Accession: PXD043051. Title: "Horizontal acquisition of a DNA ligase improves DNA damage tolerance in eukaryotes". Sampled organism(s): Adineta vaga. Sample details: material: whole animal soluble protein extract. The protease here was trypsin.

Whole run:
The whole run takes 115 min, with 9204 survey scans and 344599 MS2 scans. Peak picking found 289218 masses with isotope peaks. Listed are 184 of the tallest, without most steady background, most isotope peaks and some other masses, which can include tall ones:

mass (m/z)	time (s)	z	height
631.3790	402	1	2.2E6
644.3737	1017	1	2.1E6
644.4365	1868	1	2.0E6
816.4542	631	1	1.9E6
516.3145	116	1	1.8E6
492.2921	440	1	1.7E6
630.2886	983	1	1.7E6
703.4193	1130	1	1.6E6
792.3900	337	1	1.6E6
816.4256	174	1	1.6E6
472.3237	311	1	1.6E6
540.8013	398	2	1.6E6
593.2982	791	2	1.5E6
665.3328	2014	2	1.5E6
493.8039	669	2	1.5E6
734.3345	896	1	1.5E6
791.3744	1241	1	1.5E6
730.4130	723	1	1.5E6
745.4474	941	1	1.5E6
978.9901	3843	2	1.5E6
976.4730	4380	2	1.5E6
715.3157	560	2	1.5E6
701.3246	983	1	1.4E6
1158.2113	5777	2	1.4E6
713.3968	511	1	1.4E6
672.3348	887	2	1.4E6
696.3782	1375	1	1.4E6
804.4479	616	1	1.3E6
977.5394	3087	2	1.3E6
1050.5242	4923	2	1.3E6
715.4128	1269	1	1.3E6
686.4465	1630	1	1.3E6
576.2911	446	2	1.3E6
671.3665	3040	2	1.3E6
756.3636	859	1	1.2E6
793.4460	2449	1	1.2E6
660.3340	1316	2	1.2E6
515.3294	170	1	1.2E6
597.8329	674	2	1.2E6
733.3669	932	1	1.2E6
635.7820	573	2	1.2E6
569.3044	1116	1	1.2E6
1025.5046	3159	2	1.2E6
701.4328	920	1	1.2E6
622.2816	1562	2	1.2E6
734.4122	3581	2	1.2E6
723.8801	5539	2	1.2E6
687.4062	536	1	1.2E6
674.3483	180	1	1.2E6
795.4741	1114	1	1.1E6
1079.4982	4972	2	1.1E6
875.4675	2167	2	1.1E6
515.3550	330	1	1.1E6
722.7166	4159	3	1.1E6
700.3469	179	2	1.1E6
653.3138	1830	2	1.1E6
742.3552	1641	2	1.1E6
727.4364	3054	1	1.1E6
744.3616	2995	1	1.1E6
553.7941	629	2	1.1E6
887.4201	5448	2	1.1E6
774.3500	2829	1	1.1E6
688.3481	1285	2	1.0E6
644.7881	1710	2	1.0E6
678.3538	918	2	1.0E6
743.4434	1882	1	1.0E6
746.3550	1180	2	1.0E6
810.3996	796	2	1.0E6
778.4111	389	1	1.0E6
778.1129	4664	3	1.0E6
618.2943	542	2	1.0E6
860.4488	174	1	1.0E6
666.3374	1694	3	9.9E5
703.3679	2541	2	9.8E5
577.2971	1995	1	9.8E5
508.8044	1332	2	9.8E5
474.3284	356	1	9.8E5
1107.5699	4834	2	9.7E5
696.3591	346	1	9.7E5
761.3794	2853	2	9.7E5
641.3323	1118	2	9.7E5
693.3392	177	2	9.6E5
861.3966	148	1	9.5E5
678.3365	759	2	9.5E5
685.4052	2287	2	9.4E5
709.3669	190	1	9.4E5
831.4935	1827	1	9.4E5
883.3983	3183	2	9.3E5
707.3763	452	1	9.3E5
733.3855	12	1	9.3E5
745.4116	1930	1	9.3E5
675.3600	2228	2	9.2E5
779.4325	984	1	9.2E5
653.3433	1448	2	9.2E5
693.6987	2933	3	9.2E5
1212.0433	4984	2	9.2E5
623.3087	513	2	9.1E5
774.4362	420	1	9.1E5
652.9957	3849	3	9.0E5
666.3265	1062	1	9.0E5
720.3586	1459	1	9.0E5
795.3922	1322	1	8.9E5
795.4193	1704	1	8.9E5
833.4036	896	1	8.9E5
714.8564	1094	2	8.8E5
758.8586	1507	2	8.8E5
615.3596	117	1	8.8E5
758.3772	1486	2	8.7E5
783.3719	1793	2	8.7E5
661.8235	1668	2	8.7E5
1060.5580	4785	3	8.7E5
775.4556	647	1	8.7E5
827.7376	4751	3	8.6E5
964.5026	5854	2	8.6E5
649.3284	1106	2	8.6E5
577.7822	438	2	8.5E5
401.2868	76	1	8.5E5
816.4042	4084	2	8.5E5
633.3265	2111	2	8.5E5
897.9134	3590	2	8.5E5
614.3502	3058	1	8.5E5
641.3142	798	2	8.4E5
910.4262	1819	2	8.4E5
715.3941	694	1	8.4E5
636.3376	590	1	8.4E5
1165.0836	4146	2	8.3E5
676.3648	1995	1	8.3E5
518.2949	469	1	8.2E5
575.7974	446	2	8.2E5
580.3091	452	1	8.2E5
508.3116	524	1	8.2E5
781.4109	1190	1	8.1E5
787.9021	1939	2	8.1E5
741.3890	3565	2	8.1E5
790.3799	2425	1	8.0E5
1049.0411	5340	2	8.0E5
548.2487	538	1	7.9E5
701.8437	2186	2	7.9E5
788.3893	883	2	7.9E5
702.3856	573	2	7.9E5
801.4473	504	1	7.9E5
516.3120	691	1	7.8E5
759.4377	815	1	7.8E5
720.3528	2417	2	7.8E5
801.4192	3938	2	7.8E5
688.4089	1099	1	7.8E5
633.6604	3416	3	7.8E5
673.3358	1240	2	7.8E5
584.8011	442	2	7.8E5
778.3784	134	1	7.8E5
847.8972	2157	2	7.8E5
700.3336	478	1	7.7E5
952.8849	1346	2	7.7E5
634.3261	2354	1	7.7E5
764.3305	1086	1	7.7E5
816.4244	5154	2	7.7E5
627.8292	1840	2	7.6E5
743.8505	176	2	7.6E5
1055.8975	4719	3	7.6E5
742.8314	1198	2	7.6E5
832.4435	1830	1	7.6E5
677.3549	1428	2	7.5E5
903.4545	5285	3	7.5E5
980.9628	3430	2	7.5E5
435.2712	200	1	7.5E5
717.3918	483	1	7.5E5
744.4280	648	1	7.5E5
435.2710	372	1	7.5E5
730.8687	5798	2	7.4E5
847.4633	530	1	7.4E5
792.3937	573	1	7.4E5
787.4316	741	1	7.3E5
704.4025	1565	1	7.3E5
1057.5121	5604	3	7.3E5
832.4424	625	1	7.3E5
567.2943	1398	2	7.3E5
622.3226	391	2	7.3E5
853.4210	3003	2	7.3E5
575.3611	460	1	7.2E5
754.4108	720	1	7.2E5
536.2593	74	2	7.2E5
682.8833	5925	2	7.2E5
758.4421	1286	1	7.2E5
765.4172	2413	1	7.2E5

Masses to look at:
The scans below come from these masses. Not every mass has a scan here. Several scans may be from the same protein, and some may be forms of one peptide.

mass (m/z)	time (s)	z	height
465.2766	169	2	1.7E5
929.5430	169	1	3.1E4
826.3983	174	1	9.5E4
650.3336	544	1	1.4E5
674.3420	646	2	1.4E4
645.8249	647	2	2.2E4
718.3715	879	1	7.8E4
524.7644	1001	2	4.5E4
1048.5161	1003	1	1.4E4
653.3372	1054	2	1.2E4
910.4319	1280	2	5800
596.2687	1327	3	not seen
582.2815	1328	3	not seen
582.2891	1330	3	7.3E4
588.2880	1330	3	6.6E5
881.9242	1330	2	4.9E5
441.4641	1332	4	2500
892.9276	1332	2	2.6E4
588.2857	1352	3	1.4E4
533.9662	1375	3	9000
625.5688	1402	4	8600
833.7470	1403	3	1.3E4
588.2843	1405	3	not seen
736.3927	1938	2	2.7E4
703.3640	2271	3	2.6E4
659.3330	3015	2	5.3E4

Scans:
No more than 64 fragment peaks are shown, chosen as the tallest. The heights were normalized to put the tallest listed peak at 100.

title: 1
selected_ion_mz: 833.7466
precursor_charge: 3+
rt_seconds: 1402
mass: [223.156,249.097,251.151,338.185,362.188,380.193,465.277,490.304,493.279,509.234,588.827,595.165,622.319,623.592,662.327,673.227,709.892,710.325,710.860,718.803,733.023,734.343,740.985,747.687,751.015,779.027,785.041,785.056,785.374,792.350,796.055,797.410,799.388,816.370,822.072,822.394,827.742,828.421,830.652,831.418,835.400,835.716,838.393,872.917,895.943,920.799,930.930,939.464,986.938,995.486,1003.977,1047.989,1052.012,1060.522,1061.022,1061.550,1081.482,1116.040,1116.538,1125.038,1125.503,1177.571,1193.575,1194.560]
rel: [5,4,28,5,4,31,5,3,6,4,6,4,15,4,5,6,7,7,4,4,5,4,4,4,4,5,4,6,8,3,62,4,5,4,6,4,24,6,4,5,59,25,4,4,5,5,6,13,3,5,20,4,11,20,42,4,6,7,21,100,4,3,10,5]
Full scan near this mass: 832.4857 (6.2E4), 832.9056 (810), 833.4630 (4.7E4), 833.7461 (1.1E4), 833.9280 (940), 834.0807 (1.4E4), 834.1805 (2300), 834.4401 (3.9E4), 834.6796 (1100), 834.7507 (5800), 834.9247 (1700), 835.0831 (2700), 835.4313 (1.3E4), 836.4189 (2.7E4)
Ion assignments: 223.156 a2; 251.151 b2; 362.188 b3-18; 380.193 b3; 493.279 b4; 509.234 int HELE; 588.827 y9^2; 622.319 b5; 709.892 y11^2; 796.055 y19^3; 827.742 p-18^3; 831.418 y13^2; 838.393 b7; 872.917 b14^2; 895.943 y14^2; 930.930 y15-17^2; 939.464 y15^2; 995.486 y16-17^2; 1003.977 y16^2; 1052.012 y17-17^2; 1060.522 y17^2; 1061.022 y17^2 13C; 1081.482 b9; 1116.040 y18-18^2; 1116.538 y18-17^2; 1125.038 y18^2; 1193.575 y19^2; 1194.560 b10
Peptide: IHELESENELEQHRHQETLK [99%]

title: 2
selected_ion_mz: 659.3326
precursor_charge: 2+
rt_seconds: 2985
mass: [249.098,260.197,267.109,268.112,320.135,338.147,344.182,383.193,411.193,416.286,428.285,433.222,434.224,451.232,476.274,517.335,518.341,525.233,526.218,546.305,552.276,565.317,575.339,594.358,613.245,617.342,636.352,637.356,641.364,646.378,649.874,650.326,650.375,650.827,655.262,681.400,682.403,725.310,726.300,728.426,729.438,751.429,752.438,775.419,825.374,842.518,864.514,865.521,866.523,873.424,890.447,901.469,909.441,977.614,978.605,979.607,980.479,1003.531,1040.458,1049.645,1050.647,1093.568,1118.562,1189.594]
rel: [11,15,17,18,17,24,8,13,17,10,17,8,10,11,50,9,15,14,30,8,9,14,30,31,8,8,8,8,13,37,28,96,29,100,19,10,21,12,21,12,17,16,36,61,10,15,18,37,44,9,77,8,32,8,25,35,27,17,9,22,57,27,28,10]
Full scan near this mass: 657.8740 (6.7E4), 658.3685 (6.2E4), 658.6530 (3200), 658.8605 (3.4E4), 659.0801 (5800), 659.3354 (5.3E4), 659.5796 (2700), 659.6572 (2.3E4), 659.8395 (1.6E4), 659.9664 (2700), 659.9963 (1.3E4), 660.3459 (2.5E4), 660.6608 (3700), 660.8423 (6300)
Ion assignments: 260.197 y2; 411.193 b4-17; 476.274 y4; 525.233 b5-18; 526.218 b5-17; 575.339 y5; 646.378 y6; 650.326 p-18^2; 650.827 p-18^2 13C; 655.262 b6-17; 725.310 b7-18; 726.300 b7-17; 775.419 y7; 873.424 y8-17; 890.447 y8; 1003.531 y9; 1040.458 b10-18; 1118.562 y10; 1189.594 y11
Peptide: QADLDEAVSELK [99%]
Likely interfering peptide: EHALLAYTLGVK/2 at m/z 657.87, with 267.109 b2; 338.147 b3; 416.286 y4; 451.232 b4; 517.335 y5; 864.514 y8

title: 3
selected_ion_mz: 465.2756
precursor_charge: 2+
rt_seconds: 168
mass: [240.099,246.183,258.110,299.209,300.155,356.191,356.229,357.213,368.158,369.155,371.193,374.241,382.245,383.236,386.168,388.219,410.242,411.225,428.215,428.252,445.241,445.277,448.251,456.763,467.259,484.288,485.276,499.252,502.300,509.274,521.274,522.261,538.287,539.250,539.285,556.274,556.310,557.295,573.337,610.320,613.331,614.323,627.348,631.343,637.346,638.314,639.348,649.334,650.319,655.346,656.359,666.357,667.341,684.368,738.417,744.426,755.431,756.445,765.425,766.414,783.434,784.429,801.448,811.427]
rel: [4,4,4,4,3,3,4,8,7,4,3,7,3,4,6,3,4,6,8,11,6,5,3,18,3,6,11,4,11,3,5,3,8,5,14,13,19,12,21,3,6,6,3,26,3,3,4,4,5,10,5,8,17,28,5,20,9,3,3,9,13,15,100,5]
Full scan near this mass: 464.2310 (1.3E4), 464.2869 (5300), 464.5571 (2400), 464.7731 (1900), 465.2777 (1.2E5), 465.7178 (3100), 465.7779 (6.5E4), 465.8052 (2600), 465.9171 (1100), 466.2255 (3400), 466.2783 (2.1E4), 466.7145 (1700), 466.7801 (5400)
Ion assignments: 240.099 int EQ-18; 246.183 y2; 258.110 int EQ; 299.209 b3; 300.155 int GLE; 356.191 int QQV; 356.229 y3-18; 357.213 y3-17; 368.158 int EQQ-18; 371.193 int LEQ; 374.241 y3; 386.168 int EQQ; 410.242 b4-18; 411.225 b4-17; 428.215 int GLEQ; 428.252 b4; 456.763 p-17^2; 484.288 y4-18; 485.276 y4-17; 499.252 int LEQQ; 502.300 y4; 539.285 b5-17; 556.310 b5; 613.331 y5-18; 631.343 y5; 666.357 b6-18; 667.341 b6-17; 684.368 b6; 744.426 y6; 765.425 b7-18; 766.414 b7-17; 783.434 b7; 784.429 y7-17; 801.448 y7
Peptide: KGLEQQVK [99%]

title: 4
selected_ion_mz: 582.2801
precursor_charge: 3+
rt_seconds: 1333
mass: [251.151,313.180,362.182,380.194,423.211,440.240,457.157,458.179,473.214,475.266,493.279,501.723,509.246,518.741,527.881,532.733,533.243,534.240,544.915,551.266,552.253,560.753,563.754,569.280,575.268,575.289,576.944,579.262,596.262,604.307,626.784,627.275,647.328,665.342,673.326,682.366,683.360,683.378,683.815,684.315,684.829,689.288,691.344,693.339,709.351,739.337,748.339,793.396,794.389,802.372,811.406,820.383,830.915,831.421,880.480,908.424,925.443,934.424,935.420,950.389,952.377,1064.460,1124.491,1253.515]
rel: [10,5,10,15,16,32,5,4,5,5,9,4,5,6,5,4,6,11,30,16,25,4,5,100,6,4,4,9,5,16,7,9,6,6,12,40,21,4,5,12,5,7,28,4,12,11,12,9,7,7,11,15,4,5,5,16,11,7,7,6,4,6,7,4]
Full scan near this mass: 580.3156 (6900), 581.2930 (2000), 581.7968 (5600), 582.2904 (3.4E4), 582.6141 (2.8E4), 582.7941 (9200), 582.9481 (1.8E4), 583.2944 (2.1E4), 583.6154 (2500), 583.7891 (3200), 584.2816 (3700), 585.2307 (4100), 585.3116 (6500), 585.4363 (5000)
Compared with scan 1, the neutral mass is about 754.40 Da lighter. The peaks in common include scan 1's b2, b3 and b4. Moved by the same mass, divided by the ion's charge: scan 1's y16^2 to 626.784 (y10^2 here).
Ion assignments: 251.151 b2; 362.182 b3-18; 380.194 b3; 423.211 y3-17; 440.240 y3; 475.266 b4-18; 493.279 b4; 518.741 y8-18^2; 551.266 y4-18; 552.253 y4-17; 569.280 y4; 604.307 b5; 626.784 y10^2; 665.342 y5-17; 673.326 b6-18; 682.366 y5; 691.344 b6; 739.337 y12-17^2; 793.396 y6-18; 794.389 y6-17; 802.372 b7-18; 811.406 y6; 820.383 b7; 908.424 y7-17; 925.443 y7; 934.424 b8; 935.420 b8 13C; 1124.491 y9-17
Peptide: IHELE[Dehydrated]SENELEQHR [50%]; or IHELESE[Dehydrated]NELEQHR [30%]; or IHELES[Dehydrated]ENELEQHR [10%]
These differ only in where the modification sits.

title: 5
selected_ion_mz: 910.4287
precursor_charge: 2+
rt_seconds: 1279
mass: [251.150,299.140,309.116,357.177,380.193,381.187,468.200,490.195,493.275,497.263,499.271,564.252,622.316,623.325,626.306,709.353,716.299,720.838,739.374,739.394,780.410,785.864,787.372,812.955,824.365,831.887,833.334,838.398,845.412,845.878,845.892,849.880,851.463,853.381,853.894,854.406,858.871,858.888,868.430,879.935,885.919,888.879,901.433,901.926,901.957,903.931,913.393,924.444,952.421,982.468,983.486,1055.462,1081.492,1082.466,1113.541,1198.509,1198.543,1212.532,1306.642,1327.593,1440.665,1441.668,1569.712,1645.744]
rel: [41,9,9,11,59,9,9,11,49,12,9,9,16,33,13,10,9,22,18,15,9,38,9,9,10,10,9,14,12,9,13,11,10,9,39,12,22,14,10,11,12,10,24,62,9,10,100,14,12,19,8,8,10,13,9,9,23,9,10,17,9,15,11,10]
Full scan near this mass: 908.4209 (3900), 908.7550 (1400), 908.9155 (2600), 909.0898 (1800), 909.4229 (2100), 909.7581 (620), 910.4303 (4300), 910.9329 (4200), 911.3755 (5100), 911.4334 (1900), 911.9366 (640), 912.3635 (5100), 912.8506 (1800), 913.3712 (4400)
Against scan 1, the neutral mass is about 679.38 Da lighter. Shared peaks include scan 1's b2, b3, b4, b5, b7 and b9. Shifted by that mass, divided by the ion's charge: that scan's y17^2 to 720.838 (y11^2 here), y19^2 to 853.894 (y13^2 here).
Ion assignments: 251.150 b2; 357.177 int NEL; 380.193 b3; 468.200 b8-17^2; 493.275 b4; 497.263 y3; 622.316 b5; 626.306 y4; 709.353 b6; 720.838 y11^2; 739.394 y5; 838.398 b7; 853.894 y13^2; 868.430 y6; 901.433 p-18^2; 901.926 p-17^2; 924.444 a8; 952.421 b8; 982.468 y7; 1081.492 b9; 1198.543 y9; 1327.593 y10; 1440.665 y11; 1441.668 y11 13C; 1569.712 y12; 1645.744 b13
Peptide: IHELESENELEQH[Carbamidomethyl]R [70%]

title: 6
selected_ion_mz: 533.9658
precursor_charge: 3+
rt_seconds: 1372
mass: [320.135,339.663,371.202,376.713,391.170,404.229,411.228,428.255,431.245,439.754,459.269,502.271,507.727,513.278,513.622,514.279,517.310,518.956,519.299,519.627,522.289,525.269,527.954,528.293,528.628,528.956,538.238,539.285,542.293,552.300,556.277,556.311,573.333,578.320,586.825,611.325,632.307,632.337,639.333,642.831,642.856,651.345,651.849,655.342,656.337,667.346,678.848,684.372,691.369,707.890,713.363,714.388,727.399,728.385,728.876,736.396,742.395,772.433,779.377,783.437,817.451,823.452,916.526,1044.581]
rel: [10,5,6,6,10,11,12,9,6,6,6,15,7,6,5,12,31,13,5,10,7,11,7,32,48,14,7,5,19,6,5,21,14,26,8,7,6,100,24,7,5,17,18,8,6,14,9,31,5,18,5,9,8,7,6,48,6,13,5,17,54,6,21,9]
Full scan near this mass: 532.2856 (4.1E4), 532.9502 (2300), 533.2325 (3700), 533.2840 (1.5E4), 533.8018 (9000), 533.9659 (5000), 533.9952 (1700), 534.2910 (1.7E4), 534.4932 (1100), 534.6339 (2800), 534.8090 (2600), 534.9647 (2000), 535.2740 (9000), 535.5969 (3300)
Against scan 3, the neutral mass is about 670.34 Da heavier. Shared peaks include that scan's b4, b5, b6 and b7. Moved by the same mass: scan 3's y2 to 916.526 (y7 here), y3 to 1044.581 (y8 here).
Ion assignments: 404.229 y3; 411.228 b4-17; 428.255 b4; 514.279 y8-17^2; 517.310 y4; 527.954 p-18^3; 528.293 p-17^3; 528.628 p-17^3 13C; 539.285 b5-17; 542.293 b9^2; 556.311 b5; 578.320 y9-17^2; 586.825 y9^2; 632.337 y5; 642.831 y10-17^2; 651.345 y10^2; 651.849 y10^2 13C; 667.346 b6-17; 684.372 b6; 707.890 y11^2; 727.399 y12-18^2; 736.396 y12^2; 783.437 b7; 817.451 y6; 916.526 y7; 1044.581 y8
Peptide: KGLEQQVK[Carbamidomethyl]DLQTR [90%]

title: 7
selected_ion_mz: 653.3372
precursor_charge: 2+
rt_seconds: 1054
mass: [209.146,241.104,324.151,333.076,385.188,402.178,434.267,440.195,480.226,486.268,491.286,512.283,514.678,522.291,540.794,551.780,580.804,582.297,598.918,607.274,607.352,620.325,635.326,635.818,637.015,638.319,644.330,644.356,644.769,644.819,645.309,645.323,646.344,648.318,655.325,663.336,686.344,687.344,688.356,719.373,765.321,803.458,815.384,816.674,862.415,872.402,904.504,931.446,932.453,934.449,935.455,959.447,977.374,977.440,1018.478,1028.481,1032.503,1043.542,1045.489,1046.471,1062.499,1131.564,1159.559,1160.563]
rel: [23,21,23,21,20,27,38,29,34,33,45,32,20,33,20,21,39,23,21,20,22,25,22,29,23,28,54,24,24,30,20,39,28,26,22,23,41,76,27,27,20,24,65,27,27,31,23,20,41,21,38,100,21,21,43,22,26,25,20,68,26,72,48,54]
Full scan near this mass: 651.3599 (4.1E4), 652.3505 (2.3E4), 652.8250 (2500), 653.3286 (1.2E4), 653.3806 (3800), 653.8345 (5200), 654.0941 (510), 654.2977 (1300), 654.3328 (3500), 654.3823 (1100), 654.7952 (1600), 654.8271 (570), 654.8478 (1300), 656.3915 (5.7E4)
Ion assignments: 434.267 y4; 480.226 b9^2; 486.268 b4; 491.286 y5; 620.325 y6; 644.330 p-18^2; 644.819 p-17^2; 645.323 p-17^2 13C; 686.344 b6; 815.384 b7; 872.402 b8; 931.446 a9; 959.447 b9; 1018.478 a10; 1028.481 b10-18; 1046.471 b10; 1131.564 a11; 1159.559 b11; 1160.563 b11 13C
Peptide: TRLDEAEGSSLK [99%]

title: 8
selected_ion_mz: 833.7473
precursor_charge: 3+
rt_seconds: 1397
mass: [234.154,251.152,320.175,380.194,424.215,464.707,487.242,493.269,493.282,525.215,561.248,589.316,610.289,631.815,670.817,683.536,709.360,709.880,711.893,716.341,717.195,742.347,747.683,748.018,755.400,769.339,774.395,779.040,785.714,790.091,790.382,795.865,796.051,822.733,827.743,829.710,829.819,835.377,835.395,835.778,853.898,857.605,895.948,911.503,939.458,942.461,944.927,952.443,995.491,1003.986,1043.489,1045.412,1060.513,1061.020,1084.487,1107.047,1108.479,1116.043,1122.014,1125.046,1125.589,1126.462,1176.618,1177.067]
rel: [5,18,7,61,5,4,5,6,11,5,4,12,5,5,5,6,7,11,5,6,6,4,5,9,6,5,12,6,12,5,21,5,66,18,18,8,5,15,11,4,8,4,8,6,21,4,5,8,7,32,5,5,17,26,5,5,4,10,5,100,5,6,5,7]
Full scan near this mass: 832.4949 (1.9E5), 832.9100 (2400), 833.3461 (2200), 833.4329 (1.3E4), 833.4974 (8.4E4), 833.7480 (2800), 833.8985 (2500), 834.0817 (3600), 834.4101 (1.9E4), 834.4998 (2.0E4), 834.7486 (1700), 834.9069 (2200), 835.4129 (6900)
The same precursor as scan 1 and at about the same time. Recurring here: scan 1's b4, y11^2, y14^2, y15^2, y16^2, y17^2, y18^2 and y19^3.
Ion assignments: 251.152 b2; 380.194 b3; 493.282 b4; 709.360 b6; 709.880 y11^2; 755.400 y6; 774.395 y12^2; 796.051 y19^3; 827.743 p-18^3; 895.948 y14^2; 911.503 y7; 939.458 y15^2; 952.443 b8; 1003.986 y16^2; 1060.513 y17^2; 1061.020 y17^2 13C; 1116.043 y18-18^2; 1125.046 y18^2; 1176.618 y9; 1177.067 b19^2
Peptide: IHELESENELEQHRHQETLK [99%]

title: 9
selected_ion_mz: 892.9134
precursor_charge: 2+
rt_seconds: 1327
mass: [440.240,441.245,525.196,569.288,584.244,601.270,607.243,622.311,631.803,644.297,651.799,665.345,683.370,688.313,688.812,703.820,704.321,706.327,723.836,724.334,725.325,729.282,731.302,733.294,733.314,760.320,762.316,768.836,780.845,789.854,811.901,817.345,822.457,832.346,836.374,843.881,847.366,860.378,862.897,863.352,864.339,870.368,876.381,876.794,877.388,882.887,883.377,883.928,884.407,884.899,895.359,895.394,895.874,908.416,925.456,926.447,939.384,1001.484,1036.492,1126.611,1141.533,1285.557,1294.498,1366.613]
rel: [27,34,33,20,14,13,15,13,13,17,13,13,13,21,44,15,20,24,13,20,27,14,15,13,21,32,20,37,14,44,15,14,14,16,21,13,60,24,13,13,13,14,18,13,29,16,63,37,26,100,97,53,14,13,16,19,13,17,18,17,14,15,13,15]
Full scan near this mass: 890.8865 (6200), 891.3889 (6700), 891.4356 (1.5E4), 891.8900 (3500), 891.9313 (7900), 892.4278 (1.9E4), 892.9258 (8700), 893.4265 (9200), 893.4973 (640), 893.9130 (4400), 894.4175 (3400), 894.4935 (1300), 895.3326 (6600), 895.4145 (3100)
Ion assignments: 440.240 y3; 569.288 y4; 644.297 b5; 665.345 y5-17; 836.374 y13^2; 860.378 b7; 883.928 p-18^2; 884.407 p-17^2; 908.416 y7-17; 925.456 y7; 1036.492 y8-18; 1141.533 y9; 1366.613 y11-17
Peptide: IHELESENELEQHR + a sodium ion in place of a proton (+21.982 Da) (site open) [25%]

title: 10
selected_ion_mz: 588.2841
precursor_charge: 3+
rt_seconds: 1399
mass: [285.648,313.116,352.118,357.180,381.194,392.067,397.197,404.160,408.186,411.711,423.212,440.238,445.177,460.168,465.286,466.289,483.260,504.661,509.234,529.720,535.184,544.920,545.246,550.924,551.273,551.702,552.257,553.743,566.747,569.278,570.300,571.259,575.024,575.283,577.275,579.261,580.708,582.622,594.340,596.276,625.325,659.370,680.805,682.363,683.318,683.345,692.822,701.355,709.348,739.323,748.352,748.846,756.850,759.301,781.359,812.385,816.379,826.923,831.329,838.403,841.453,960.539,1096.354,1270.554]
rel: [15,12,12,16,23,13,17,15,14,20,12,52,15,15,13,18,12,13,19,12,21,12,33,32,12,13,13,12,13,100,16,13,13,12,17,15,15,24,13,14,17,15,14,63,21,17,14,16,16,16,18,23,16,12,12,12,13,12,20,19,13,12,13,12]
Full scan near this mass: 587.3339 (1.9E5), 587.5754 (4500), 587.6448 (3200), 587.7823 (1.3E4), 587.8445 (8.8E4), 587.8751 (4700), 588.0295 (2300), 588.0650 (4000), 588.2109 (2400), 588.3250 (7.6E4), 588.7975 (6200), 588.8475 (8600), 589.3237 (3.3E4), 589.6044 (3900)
Relative to scan 1, the neutral mass is about 736.39 Da lighter. Recurring here: scan 1's b7. Shifted by that mass, divided by the ion's charge: that scan's y15^2 to 571.259 (y9^2 here), y18^2 to 756.850 (y12^2 here).
Ion assignments: 397.197 y6-18^2; 423.212 y3-17; 440.238 y3; 460.168 int ESEN; 509.234 int HELE; 551.273 y4-18; 552.257 y4-17; 569.278 y4; 571.259 y9^2; 682.363 y5; 683.318 y11-18^2; 709.348 b6; 748.352 y12-17^2; 756.850 y12^2; 816.379 y13-18^2; 838.403 b7; 1270.554 y10
Peptide: IHELESENELEQHR [99%]

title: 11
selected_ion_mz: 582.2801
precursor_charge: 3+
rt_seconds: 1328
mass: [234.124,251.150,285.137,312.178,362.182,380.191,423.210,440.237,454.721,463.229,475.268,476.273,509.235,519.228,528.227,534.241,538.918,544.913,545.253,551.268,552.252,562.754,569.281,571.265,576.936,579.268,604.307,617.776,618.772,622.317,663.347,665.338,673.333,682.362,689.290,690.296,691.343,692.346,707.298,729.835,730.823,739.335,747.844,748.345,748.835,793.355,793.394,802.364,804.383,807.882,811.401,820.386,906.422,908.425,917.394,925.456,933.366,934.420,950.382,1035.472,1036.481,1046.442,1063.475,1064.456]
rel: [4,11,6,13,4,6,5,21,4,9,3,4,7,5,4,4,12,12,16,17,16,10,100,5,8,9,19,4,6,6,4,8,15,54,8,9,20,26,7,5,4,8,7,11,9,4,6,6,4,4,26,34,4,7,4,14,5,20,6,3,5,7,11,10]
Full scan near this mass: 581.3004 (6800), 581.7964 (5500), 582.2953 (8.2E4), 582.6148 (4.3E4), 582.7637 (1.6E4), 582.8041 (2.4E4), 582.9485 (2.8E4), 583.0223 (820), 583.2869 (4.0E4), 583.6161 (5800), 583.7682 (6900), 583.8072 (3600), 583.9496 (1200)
Against scan 10, the neutral mass is about 18.01 Da lighter. Shared peaks include scan 10's y3, y4, y5 and y9^2. Moved by the same mass, divided by the ion's charge: that scan's b6 to 691.343, b7 to 820.386, y12^2 to 747.844.
Ion assignments: 251.150 b2; 312.178 y2; 362.182 b3-18; 380.191 b3; 423.210 y3-17; 440.237 y3; 454.721 y7-17^2; 463.229 y7^2; 475.268 b4-18; 519.228 y8-17^2; 551.268 y4-18; 552.252 y4-17; 562.754 y9-17^2; 569.281 y4; 571.265 y9^2; 604.307 b5; 617.776 y10-18^2; 663.347 a6; 665.338 y5-17; 673.333 b6-18; 682.362 y5; 691.343 b6; 739.335 y12-17^2; 747.844 y12^2; 748.345 y12^2 13C; 793.394 y6-18; 802.364 b7-18; 811.401 y6; 820.386 b7; 908.425 y7-17; 917.394 b8-17; 925.456 y7; 934.420 b8; 1035.472 a9; 1036.481 y8-18; 1046.442 b9-17; 1063.475 b9
Peptide: IHELE[Dehydrated]SENELEQHR [55%]; or IHE[Dehydrated]LESENELEQHR [20%]; or IHELES[Dehydrated]ENELEQHR [5%]
These differ only in where the modification sits.

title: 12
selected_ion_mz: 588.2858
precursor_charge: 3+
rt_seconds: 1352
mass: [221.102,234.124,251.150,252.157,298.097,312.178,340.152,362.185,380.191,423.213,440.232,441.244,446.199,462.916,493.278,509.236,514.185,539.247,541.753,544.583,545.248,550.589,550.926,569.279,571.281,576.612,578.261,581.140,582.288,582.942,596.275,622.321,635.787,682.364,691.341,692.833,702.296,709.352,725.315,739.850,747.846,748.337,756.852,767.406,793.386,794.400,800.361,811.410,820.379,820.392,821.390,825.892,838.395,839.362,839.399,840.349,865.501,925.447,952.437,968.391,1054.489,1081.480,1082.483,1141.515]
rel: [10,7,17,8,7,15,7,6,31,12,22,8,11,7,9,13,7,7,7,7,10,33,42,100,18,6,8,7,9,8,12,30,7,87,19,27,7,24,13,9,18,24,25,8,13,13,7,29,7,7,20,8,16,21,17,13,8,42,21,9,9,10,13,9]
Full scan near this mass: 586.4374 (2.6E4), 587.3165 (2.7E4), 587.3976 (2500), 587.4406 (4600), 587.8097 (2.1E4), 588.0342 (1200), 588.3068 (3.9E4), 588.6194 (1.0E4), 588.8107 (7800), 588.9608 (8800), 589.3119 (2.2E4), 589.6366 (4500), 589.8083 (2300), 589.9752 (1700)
The same precursor as scan 10. Shared peaks include that scan's b6, b7, y3, y4, y5 and y12^2.
Ion assignments: 251.150 b2; 312.178 y2; 362.185 b3-18; 380.191 b3; 423.213 y3-17; 440.232 y3; 493.278 b4; 509.236 int HELE; 550.589 y13^3; 550.926 y13^3 13C; 569.279 y4; 622.321 b5; 635.787 y10^2; 682.364 y5; 691.341 b6-18; 709.352 b6; 747.846 y12-18^2; 748.337 y12-17^2; 756.852 y12^2; 811.410 y6; 820.379 b7-18; 838.395 b7; 839.399 b7 13C; 925.447 y7; 952.437 b8; 1054.489 y8; 1081.480 b9; 1082.483 b9 13C; 1141.515 y9
Peptide: IHELESENELEQHR [99%]

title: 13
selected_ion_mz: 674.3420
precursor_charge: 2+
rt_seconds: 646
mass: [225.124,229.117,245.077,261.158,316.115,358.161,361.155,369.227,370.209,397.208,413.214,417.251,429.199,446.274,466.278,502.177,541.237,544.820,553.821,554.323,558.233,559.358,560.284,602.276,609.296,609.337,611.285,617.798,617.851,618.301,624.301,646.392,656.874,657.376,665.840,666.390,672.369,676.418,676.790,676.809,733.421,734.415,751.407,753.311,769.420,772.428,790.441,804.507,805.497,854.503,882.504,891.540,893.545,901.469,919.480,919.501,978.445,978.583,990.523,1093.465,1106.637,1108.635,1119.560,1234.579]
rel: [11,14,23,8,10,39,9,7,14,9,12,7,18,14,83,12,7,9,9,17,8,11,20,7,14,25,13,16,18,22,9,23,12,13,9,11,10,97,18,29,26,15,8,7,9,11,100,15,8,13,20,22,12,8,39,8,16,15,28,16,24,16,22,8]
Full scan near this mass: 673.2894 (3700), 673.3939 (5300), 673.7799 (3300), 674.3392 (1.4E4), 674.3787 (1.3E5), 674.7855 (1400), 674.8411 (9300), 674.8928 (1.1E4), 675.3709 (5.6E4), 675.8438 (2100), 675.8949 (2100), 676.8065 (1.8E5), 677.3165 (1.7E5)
Ion assignments: 229.117 b2; 261.158 y3; 316.115 int DEA; 358.161 b3; 429.199 b4; 446.274 y4; 558.233 b5; 559.358 y5; 560.284 y11^2; 609.296 y12-17^2; 617.798 y12^2; 618.301 y12^2 13C; 646.392 y6; 665.840 p-17^2; 733.421 y7; 772.428 y8-18; 790.441 y8; 901.469 y9-18; 919.480 y9; 990.523 y10; 1119.560 y11; 1234.579 y12
Peptide: LDEAEGSSLK[Carbamidomethyl]GGK [70%]

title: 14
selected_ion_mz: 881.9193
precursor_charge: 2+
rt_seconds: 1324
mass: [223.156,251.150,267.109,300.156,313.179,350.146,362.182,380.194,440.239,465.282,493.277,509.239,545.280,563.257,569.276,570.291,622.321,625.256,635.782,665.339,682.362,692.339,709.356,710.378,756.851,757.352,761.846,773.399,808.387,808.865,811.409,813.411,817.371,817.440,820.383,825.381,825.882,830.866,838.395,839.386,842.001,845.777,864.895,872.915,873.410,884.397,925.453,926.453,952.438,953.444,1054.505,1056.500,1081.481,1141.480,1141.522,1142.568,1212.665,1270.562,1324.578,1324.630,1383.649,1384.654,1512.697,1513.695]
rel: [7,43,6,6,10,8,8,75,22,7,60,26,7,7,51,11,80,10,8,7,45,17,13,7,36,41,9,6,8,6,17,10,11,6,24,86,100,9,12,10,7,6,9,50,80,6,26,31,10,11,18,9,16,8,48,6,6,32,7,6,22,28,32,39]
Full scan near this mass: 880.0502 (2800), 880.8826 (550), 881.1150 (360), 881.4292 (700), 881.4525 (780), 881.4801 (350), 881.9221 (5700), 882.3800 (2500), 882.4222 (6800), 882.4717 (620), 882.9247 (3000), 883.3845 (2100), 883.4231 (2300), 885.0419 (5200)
The same neutral mass as scan 10, in a different charge state. Recurring here: scan 10's b6, b7, y3, y4, y5, y10 and y12^2.
Ion assignments: 223.156 a2; 251.150 b2; 267.109 int HE; 362.182 b3-18; 380.194 b3; 440.239 y3; 465.282 a4; 493.277 b4; 509.239 int HELE; 569.276 y4; 622.321 b5; 635.782 y10^2; 665.339 y5-17; 682.362 y5; 692.339 y11^2; 709.356 b6; 756.851 y12^2; 757.352 y12^2 13C; 811.409 y6; 820.383 b7-18; 825.381 y13^2; 825.882 y13^2 13C; 838.395 b7; 872.915 p-18^2; 873.410 p-17^2; 925.453 y7; 952.438 b8; 953.444 b8 13C; 1054.505 y8; 1081.481 b9; 1141.522 y9; 1270.562 y10; 1383.649 y11; 1384.654 y11 13C; 1512.697 y12; 1513.695 y12 13C
Peptide: IHELESENELEQHR [99%]

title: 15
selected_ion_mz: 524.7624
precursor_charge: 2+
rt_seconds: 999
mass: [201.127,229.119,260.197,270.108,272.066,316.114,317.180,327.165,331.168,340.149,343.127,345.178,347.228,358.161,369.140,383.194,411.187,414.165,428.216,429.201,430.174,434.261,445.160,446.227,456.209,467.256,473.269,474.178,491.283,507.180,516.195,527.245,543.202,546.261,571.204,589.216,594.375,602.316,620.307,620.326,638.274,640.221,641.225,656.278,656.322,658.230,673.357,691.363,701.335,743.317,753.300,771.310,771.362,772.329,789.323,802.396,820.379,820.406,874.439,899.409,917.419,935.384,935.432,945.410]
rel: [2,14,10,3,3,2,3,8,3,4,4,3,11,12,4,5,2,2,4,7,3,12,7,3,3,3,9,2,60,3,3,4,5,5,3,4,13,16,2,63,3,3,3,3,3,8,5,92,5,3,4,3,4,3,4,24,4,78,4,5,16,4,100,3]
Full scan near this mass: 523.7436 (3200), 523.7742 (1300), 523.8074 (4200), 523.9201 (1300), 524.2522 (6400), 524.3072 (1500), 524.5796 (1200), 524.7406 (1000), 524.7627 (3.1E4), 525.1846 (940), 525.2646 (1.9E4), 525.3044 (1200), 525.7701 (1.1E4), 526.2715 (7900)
Compared with scan 7, the neutral mass is about 257.15 Da lighter. The peaks in common include scan 7's y4, y5 and y6. Moved by the same mass: that scan's b4 to 229.119 (b2 here), b6 to 429.201 (b4 here), b10 to 789.323 (b8 here).
Ion assignments: 229.119 b2; 260.197 y2; 316.114 int DEA; 340.149 b3-18; 345.178 int GSSL; 347.228 y3; 358.161 b3; 411.187 b4-18; 429.201 b4; 434.261 y4; 445.160 int DEAE; 473.269 y5-18; 491.283 y5; 602.316 y6-18; 620.326 y6; 673.357 y7-18; 691.363 y7; 771.310 b8-18; 789.323 b8; 802.396 y8-18; 820.406 y8; 917.419 y9-18; 935.432 y9
Peptide: LDEAEGSSLK [99%]

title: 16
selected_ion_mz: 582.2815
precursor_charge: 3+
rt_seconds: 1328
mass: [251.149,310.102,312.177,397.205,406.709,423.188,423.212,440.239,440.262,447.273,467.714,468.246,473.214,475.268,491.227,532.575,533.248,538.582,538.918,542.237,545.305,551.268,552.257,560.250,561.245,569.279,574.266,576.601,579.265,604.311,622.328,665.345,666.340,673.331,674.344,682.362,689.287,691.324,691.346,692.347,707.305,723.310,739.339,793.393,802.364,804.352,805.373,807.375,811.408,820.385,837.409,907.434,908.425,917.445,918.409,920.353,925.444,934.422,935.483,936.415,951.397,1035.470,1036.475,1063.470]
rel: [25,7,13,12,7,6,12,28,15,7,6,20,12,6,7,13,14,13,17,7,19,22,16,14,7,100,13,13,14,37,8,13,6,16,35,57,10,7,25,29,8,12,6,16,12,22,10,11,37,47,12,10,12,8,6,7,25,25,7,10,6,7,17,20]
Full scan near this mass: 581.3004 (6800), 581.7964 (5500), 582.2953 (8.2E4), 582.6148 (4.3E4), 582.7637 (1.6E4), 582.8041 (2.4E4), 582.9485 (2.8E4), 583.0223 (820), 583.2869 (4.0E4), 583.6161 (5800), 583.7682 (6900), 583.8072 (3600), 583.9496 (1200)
Relative to scan 14, this peptide measures about 18.00 Da lighter. Recurring here: that scan's b2, y3, y4, y5, y6 and y7. Shifted by that mass: scan 14's b4 to 475.268, b5 to 604.311, b6 to 691.346, b7 to 820.385, b8 to 934.422.
Ion assignments: 251.149 b2; 312.177 y2; 397.205 y6-18^2; 423.212 y3-17; 440.239 y3; 447.273 a4; 467.714 b8^2; 475.268 b4; 491.227 int HE[Dehydrated]LE; 551.268 y4-18; 552.257 y4-17; 569.279 y4; 576.601 p-17^3; 604.311 b5; 665.345 y5-17; 673.331 b6-18; 682.362 y5; 691.346 b6; 739.339 y12-17^2; 793.393 y6-18; 802.364 b7-18; 807.375 y13-18^2; 811.408 y6; 820.385 b7; 907.434 y7-18; 908.425 y7-17; 925.444 y7; 934.422 b8; 1035.470 a9; 1036.475 y8-18; 1063.470 b9
Peptide: IHE[Dehydrated]LESENELEQHR [60%]; or IHELE[Dehydrated]SENELEQHR [15%]; or IHELES[Dehydrated]ENELEQHR [10%]
These differ only in where the modification sits.

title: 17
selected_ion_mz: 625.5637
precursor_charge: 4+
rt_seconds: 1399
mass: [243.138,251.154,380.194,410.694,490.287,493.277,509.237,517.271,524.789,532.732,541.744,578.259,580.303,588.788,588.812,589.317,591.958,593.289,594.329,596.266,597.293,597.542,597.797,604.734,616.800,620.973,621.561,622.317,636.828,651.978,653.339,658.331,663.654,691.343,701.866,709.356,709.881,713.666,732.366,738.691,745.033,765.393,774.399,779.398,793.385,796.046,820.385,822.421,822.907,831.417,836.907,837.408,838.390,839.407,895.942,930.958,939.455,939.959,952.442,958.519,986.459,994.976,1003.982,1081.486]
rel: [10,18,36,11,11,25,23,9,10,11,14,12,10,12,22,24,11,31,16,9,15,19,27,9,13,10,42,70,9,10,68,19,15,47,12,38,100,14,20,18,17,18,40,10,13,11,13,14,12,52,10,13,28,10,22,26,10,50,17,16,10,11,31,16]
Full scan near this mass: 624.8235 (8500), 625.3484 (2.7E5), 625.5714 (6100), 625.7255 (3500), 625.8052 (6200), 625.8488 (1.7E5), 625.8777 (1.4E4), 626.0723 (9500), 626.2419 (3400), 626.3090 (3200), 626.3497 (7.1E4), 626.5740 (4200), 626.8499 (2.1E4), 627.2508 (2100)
The same neutral mass as scan 8, at another charge and at about the same time. Recurring here: that scan's b6, b8, y11^2, y12^2, y14^2, y15^2, y16^2 and y19^3.
Ion assignments: 251.154 b2; 380.194 b3; 410.694 b7-18^2; 490.287 y4; 493.277 b4; 509.237 int HELE; 524.789 y8^2; 532.732 b9-17^2; 580.303 y9-17^2; 588.788 b10-18^2; 588.812 y9^2; 589.317 y9^2 13C; 594.329 a5; 597.293 y19^4; 597.542 y19^4 13C; 597.797 b10^2; 622.317 b5; 653.339 y10^2; 691.343 b6-18; 709.356 b6; 709.881 y11^2; 713.666 b17^3; 765.393 y12-18^2; 774.399 y12^2; 796.046 y19^3; 820.385 b7-18; 822.421 y13-18^2; 822.907 y13-17^2; 831.417 y13^2; 838.390 b7; 895.942 y14^2; 930.958 y15-17^2; 939.455 y15^2; 952.442 b8; 994.976 y16-18^2; 1003.982 y16^2; 1081.486 b9
Peptide: IHELESENELEQHRHQETLK [99%]

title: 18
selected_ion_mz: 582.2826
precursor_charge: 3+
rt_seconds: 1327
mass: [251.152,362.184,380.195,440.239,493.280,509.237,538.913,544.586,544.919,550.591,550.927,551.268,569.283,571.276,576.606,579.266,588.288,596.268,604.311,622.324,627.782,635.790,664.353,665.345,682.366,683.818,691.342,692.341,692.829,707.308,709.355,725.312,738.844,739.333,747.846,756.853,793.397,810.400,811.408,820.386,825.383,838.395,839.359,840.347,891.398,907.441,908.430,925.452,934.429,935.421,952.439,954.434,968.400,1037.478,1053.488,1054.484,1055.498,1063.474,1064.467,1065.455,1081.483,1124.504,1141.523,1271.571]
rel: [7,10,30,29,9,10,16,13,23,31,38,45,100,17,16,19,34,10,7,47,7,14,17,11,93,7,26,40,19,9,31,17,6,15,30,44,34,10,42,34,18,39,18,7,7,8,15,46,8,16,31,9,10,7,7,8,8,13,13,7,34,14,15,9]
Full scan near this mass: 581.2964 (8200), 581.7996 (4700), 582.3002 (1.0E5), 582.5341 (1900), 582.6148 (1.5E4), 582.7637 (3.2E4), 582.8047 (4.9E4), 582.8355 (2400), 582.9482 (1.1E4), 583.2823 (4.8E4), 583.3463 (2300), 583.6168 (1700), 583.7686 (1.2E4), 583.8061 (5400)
Ion assignments: no assignments
Peptide: not identified

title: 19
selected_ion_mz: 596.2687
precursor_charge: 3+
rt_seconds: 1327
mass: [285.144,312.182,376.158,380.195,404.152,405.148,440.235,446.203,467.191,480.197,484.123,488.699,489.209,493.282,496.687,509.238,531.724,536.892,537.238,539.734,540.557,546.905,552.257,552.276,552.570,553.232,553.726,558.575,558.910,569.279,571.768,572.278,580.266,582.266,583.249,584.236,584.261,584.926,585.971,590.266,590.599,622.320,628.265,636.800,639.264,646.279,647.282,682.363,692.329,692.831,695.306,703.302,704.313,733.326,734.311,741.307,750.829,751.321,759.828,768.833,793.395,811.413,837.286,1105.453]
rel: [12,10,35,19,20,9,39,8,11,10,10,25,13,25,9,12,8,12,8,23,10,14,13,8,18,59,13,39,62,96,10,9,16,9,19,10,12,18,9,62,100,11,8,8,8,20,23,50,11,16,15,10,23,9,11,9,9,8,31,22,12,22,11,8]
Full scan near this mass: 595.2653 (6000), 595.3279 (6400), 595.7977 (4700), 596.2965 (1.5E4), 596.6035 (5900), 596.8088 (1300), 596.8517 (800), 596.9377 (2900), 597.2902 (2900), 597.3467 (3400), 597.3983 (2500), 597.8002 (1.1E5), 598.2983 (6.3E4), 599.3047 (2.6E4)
Against scan 12, the neutral mass is about 23.95 Da heavier. Recurring here: scan 12's b3, b4, b5, y2, y3, y4, y5 and y6. Moved by the same mass, divided by the ion's charge: that scan's b9 to 1105.453, y12^2 to 768.833, y13^3 to 558.575.
Ion assignments: 285.144 y4^2; 312.182 y2; 380.195 b3; 440.235 y3; 480.197 b8-17^2; 488.699 b8^2; 493.282 b4; 509.238 int HELE; 539.734 y8^2; 552.257 y4-17; 553.232 b9^2; 558.575 y13^3; 558.910 y13^3 13C; 569.279 y4; 583.249 y9^2; 590.266 p-18^3; 590.599 p-17^3; 622.320 b5; 639.264 y10-17^2; 682.363 y5; 695.306 y11-18^2; 704.313 y11^2; 759.828 y12-18^2; 768.833 y12^2; 793.395 y6-18; 811.413 y6; 1105.453 b9
Peptide: IHELESENELEQHR and an aluminium ion in place of three protons (+23.958 Da), position not fixed by the fragments [90%]

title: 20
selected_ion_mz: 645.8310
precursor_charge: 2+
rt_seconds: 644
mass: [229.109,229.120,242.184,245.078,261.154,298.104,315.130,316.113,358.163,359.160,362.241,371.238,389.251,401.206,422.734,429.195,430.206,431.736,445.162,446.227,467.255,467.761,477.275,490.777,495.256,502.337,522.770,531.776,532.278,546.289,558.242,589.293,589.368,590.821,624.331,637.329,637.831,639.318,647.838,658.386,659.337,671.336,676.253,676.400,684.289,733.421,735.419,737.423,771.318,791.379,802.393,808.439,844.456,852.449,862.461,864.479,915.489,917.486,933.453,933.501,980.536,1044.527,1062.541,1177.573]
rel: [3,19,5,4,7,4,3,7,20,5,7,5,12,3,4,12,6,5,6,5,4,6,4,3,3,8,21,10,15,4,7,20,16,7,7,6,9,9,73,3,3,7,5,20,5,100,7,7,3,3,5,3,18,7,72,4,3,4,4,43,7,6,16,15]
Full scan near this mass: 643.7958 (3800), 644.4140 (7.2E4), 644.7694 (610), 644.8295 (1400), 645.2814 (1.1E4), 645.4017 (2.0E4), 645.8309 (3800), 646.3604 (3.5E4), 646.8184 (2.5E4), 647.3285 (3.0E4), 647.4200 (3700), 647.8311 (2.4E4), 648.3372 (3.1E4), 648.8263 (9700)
Against scan 15, the neutral mass is about 242.14 Da heavier. Shared peaks include that scan's b2, b3 and b4. Moved by the same mass: that scan's y2 to 502.337 (y5 here), y3 to 589.368 (y6 here), y4 to 676.400 (y7 here), y5 to 733.421 (y8 here), y6 to 862.461 (y9 here).
Ion assignments: 229.120 b2; 245.078 int DE; 261.154 y3; 298.104 int DEA-18; 316.113 int DEA; 358.163 b3; 371.238 y4-18; 389.251 y4; 401.206 a4; 422.734 y9-18^2; 429.195 b4; 431.736 y9^2; 467.255 y10^2; 502.337 y5; 522.770 y11-18^2; 531.776 y11^2; 558.242 b5; 589.293 y12^2; 589.368 y6; 658.386 y7-18; 676.400 y7; 684.289 b7-18; 733.421 y8; 771.318 b8-18; 844.456 y9-18; 862.461 y9; 915.489 y10-18; 933.501 y10; 1044.527 y11-18; 1062.541 y11; 1177.573 y12
Peptide: LDEAEGSSLKGGK [99%]

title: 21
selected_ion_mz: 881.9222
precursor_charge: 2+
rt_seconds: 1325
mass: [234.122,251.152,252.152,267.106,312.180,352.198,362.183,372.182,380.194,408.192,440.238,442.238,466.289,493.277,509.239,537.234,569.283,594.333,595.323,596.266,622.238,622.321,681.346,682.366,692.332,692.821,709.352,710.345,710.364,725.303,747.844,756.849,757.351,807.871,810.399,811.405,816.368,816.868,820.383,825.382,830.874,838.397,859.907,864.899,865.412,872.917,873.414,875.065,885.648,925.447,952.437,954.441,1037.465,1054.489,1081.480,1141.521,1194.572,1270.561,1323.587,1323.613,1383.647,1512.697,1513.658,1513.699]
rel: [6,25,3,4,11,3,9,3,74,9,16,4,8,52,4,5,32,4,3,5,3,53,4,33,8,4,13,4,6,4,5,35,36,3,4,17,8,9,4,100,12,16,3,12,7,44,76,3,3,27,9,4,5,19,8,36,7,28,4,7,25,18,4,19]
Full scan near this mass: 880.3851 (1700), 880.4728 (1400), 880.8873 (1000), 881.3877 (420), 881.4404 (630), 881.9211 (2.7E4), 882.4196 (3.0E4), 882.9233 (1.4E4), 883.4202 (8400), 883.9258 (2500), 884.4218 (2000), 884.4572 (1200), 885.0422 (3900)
Same neutral mass as scan 10, at another charge. Recurring here: that scan's b6, b7, y3, y4, y5, y10 and y12^2.
Ion assignments: 251.152 b2; 312.180 y2; 352.198 a3; 362.183 b3-18; 380.194 b3; 440.238 y3; 493.277 b4; 509.239 int HELE; 569.283 y4; 622.321 b5; 682.366 y5; 692.332 y11^2; 709.352 b6; 747.844 y12-18^2; 756.849 y12^2; 757.351 y12^2 13C; 810.399 a7; 811.405 y6; 816.368 y13-18^2; 816.868 y13-17^2; 820.383 b7-18; 825.382 y13^2; 838.397 b7; 872.917 p-18^2; 873.414 p-17^2; 925.447 y7; 952.437 b8; 1037.465 y8-17; 1054.489 y8; 1081.480 b9; 1141.521 y9; 1194.572 b10; 1270.561 y10; 1323.613 b11; 1383.647 y11; 1512.697 y12; 1513.699 y12 13C
Peptide: IHELESENELEQHR [99%]

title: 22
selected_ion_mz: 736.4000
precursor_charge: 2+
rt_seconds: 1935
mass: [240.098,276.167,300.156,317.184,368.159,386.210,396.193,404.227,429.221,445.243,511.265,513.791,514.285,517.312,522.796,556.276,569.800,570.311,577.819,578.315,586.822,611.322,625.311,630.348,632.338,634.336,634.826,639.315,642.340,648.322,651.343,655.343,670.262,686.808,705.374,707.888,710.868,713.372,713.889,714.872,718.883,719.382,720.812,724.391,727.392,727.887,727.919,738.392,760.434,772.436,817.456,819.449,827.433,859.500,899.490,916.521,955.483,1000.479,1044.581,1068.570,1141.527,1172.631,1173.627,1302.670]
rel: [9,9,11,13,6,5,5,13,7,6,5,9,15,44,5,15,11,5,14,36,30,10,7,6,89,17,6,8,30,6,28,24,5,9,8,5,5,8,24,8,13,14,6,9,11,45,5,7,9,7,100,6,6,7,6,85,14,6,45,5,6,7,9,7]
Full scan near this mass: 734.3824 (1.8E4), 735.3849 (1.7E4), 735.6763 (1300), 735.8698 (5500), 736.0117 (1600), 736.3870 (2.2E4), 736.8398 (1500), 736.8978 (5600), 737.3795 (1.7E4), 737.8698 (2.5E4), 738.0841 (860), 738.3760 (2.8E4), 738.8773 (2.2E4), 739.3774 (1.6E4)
Against scan 6, the neutral mass is about 128.09 Da lighter. Recurring here: that scan's y4, y5, y6, y7, y8, y9^2, y10^2 and y11^2. Shifted by that mass: scan 6's b6 to 556.276 (b5 here), b7 to 655.343 (b6 here).
Ion assignments: 276.167 y2; 300.156 b3; 386.210 y3-18; 404.227 y3; 513.791 y8-18^2; 514.285 y8-17^2; 517.312 y4; 522.796 y8^2; 556.276 b5; 577.819 y9-18^2; 578.315 y9-17^2; 586.822 y9^2; 632.338 y5; 642.340 y10-18^2; 651.343 y10^2; 655.343 b6; 707.888 y11^2; 727.392 p-18^2; 727.887 p-17^2; 817.456 y6; 899.490 y7-17; 916.521 y7; 955.483 b8; 1044.581 y8; 1068.570 b9; 1172.631 y9; 1173.627 y9 13C
Peptide: GLEQQVK[Carbamidomethyl]DLQTR [75%]

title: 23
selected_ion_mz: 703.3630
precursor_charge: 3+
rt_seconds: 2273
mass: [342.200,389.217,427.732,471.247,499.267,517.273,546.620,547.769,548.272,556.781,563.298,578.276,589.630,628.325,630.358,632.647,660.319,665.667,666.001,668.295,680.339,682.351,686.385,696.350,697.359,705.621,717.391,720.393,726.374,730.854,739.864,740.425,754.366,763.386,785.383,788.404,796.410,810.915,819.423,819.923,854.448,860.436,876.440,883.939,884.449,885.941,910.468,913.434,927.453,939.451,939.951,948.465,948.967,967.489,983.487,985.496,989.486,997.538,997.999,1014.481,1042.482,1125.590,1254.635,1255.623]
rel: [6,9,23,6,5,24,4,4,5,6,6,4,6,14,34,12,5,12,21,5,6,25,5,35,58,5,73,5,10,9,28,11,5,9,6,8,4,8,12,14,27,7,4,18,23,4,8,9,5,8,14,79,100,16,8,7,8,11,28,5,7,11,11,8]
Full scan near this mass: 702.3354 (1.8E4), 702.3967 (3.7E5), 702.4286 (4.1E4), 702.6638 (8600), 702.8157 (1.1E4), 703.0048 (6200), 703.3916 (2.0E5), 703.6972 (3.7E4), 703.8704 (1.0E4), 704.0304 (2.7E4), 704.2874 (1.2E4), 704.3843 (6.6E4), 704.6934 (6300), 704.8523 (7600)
Ion assignments: 342.200 b3; 471.247 b4; 499.267 b8^2; 547.769 y9-17^2; 548.272 y9-17^2 13C; 563.298 b9^2; 589.630 y14^3; 632.647 y15^3; 665.667 y16^3; 666.001 y16^3 13C; 697.359 p-18^3; 740.425 b6; 754.366 y12-17^2; 810.915 y13-17^2; 819.423 y13^2; 819.923 y13^2 13C; 883.939 y14^2; 939.451 y15-18^2; 939.951 y15-17^2; 948.465 y15^2; 948.967 y15^2 13C; 967.489 b16^2; 983.487 y8; 989.486 y16-17^2; 997.538 b8; 997.999 y16^2; 1125.590 b9
Peptide: LVEELRQEQDH[Oxidation]ALQVER [65%]

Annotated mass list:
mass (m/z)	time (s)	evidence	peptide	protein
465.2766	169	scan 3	KGLEQQVK	Myosin heavy chain (A0A814KYG7)
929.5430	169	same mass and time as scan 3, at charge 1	KGLEQQVK	Myosin heavy chain (A0A814KYG7)
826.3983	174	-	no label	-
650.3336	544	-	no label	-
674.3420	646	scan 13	LDEAEGSSLK[Carbamidomethyl]GGK (uncertain)	Myosin heavy chain (A0A814KYG7), if the peptide is right
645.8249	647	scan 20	LDEAEGSSLKGGK	Myosin heavy chain (A0A814KYG7)
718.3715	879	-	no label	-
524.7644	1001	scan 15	LDEAEGSSLK	Myosin heavy chain (A0A814KYG7)
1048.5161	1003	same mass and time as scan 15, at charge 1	LDEAEGSSLK	Myosin heavy chain (A0A814KYG7)
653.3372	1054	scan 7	TRLDEAEGSSLK	Myosin heavy chain (A0A814KYG7)
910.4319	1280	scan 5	IHELESENELEQH[Carbamidomethyl]R (uncertain)	Myosin heavy chain (A0A814KYG7), if the peptide is right
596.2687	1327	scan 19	IHELESENELEQHR, carrying an aluminium ion in place of three protons (+23.958 Da) at an undetermined site	Myosin heavy chain (A0A814KYG7)
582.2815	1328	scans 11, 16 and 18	IHE[Dehydrated]LESENELEQHR (site uncertain)	Myosin heavy chain (A0A814KYG7)
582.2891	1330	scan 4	IHELE[Dehydrated]SENELEQHR (site uncertain)	Myosin heavy chain (A0A814KYG7)
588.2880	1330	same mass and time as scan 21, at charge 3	IHELESENELEQHR	Myosin heavy chain (A0A814KYG7)
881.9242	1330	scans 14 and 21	IHELESENELEQHR	Myosin heavy chain (A0A814KYG7)
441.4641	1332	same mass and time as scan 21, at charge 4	IHELESENELEQHR	Myosin heavy chain (A0A814KYG7)
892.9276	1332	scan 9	IHELESENELEQHR plus a sodium ion in place of a proton (+21.982 Da), site not determined (only a guess)	Myosin heavy chain (A0A814KYG7), if the peptide is right
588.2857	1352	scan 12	IHELESENELEQHR	Myosin heavy chain (A0A814KYG7)
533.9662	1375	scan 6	KGLEQQVK[Carbamidomethyl]DLQTR	Myosin heavy chain (A0A814KYG7)
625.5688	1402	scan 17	IHELESENELEQHRHQETLK	Myosin heavy chain (A0A814KYG7)
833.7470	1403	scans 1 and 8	IHELESENELEQHRHQETLK	Myosin heavy chain (A0A814KYG7)
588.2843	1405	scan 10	IHELESENELEQHR	Myosin heavy chain (A0A814KYG7)
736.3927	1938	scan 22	GLEQQVK[Carbamidomethyl]DLQTR (uncertain)	Myosin heavy chain (A0A814KYG7), if the peptide is right
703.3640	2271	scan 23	LVEELRQEQDH[Oxidation]ALQVER (uncertain)	Myosin heavy chain (A0A814KYG7), if the peptide is right
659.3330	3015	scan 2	QADLDEAVSELK	Myosin heavy chain (A0A814KYG7)

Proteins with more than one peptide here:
- Scans 1, 2, 3, 4, 6, 7, 8, 10, 12, 14, 15, 16, 17, 19, 20 and 21: 8 peptides of Myosin heavy chain (EDS130_LOCUS17796, A0A814KYG7, Adineta ricciae). These scans cover residues 2088-2099, 2134-2159 and 2169-2188 of its 2309 residues. Scans 5, 9, 11, 13, 22 and 23 may belong here too.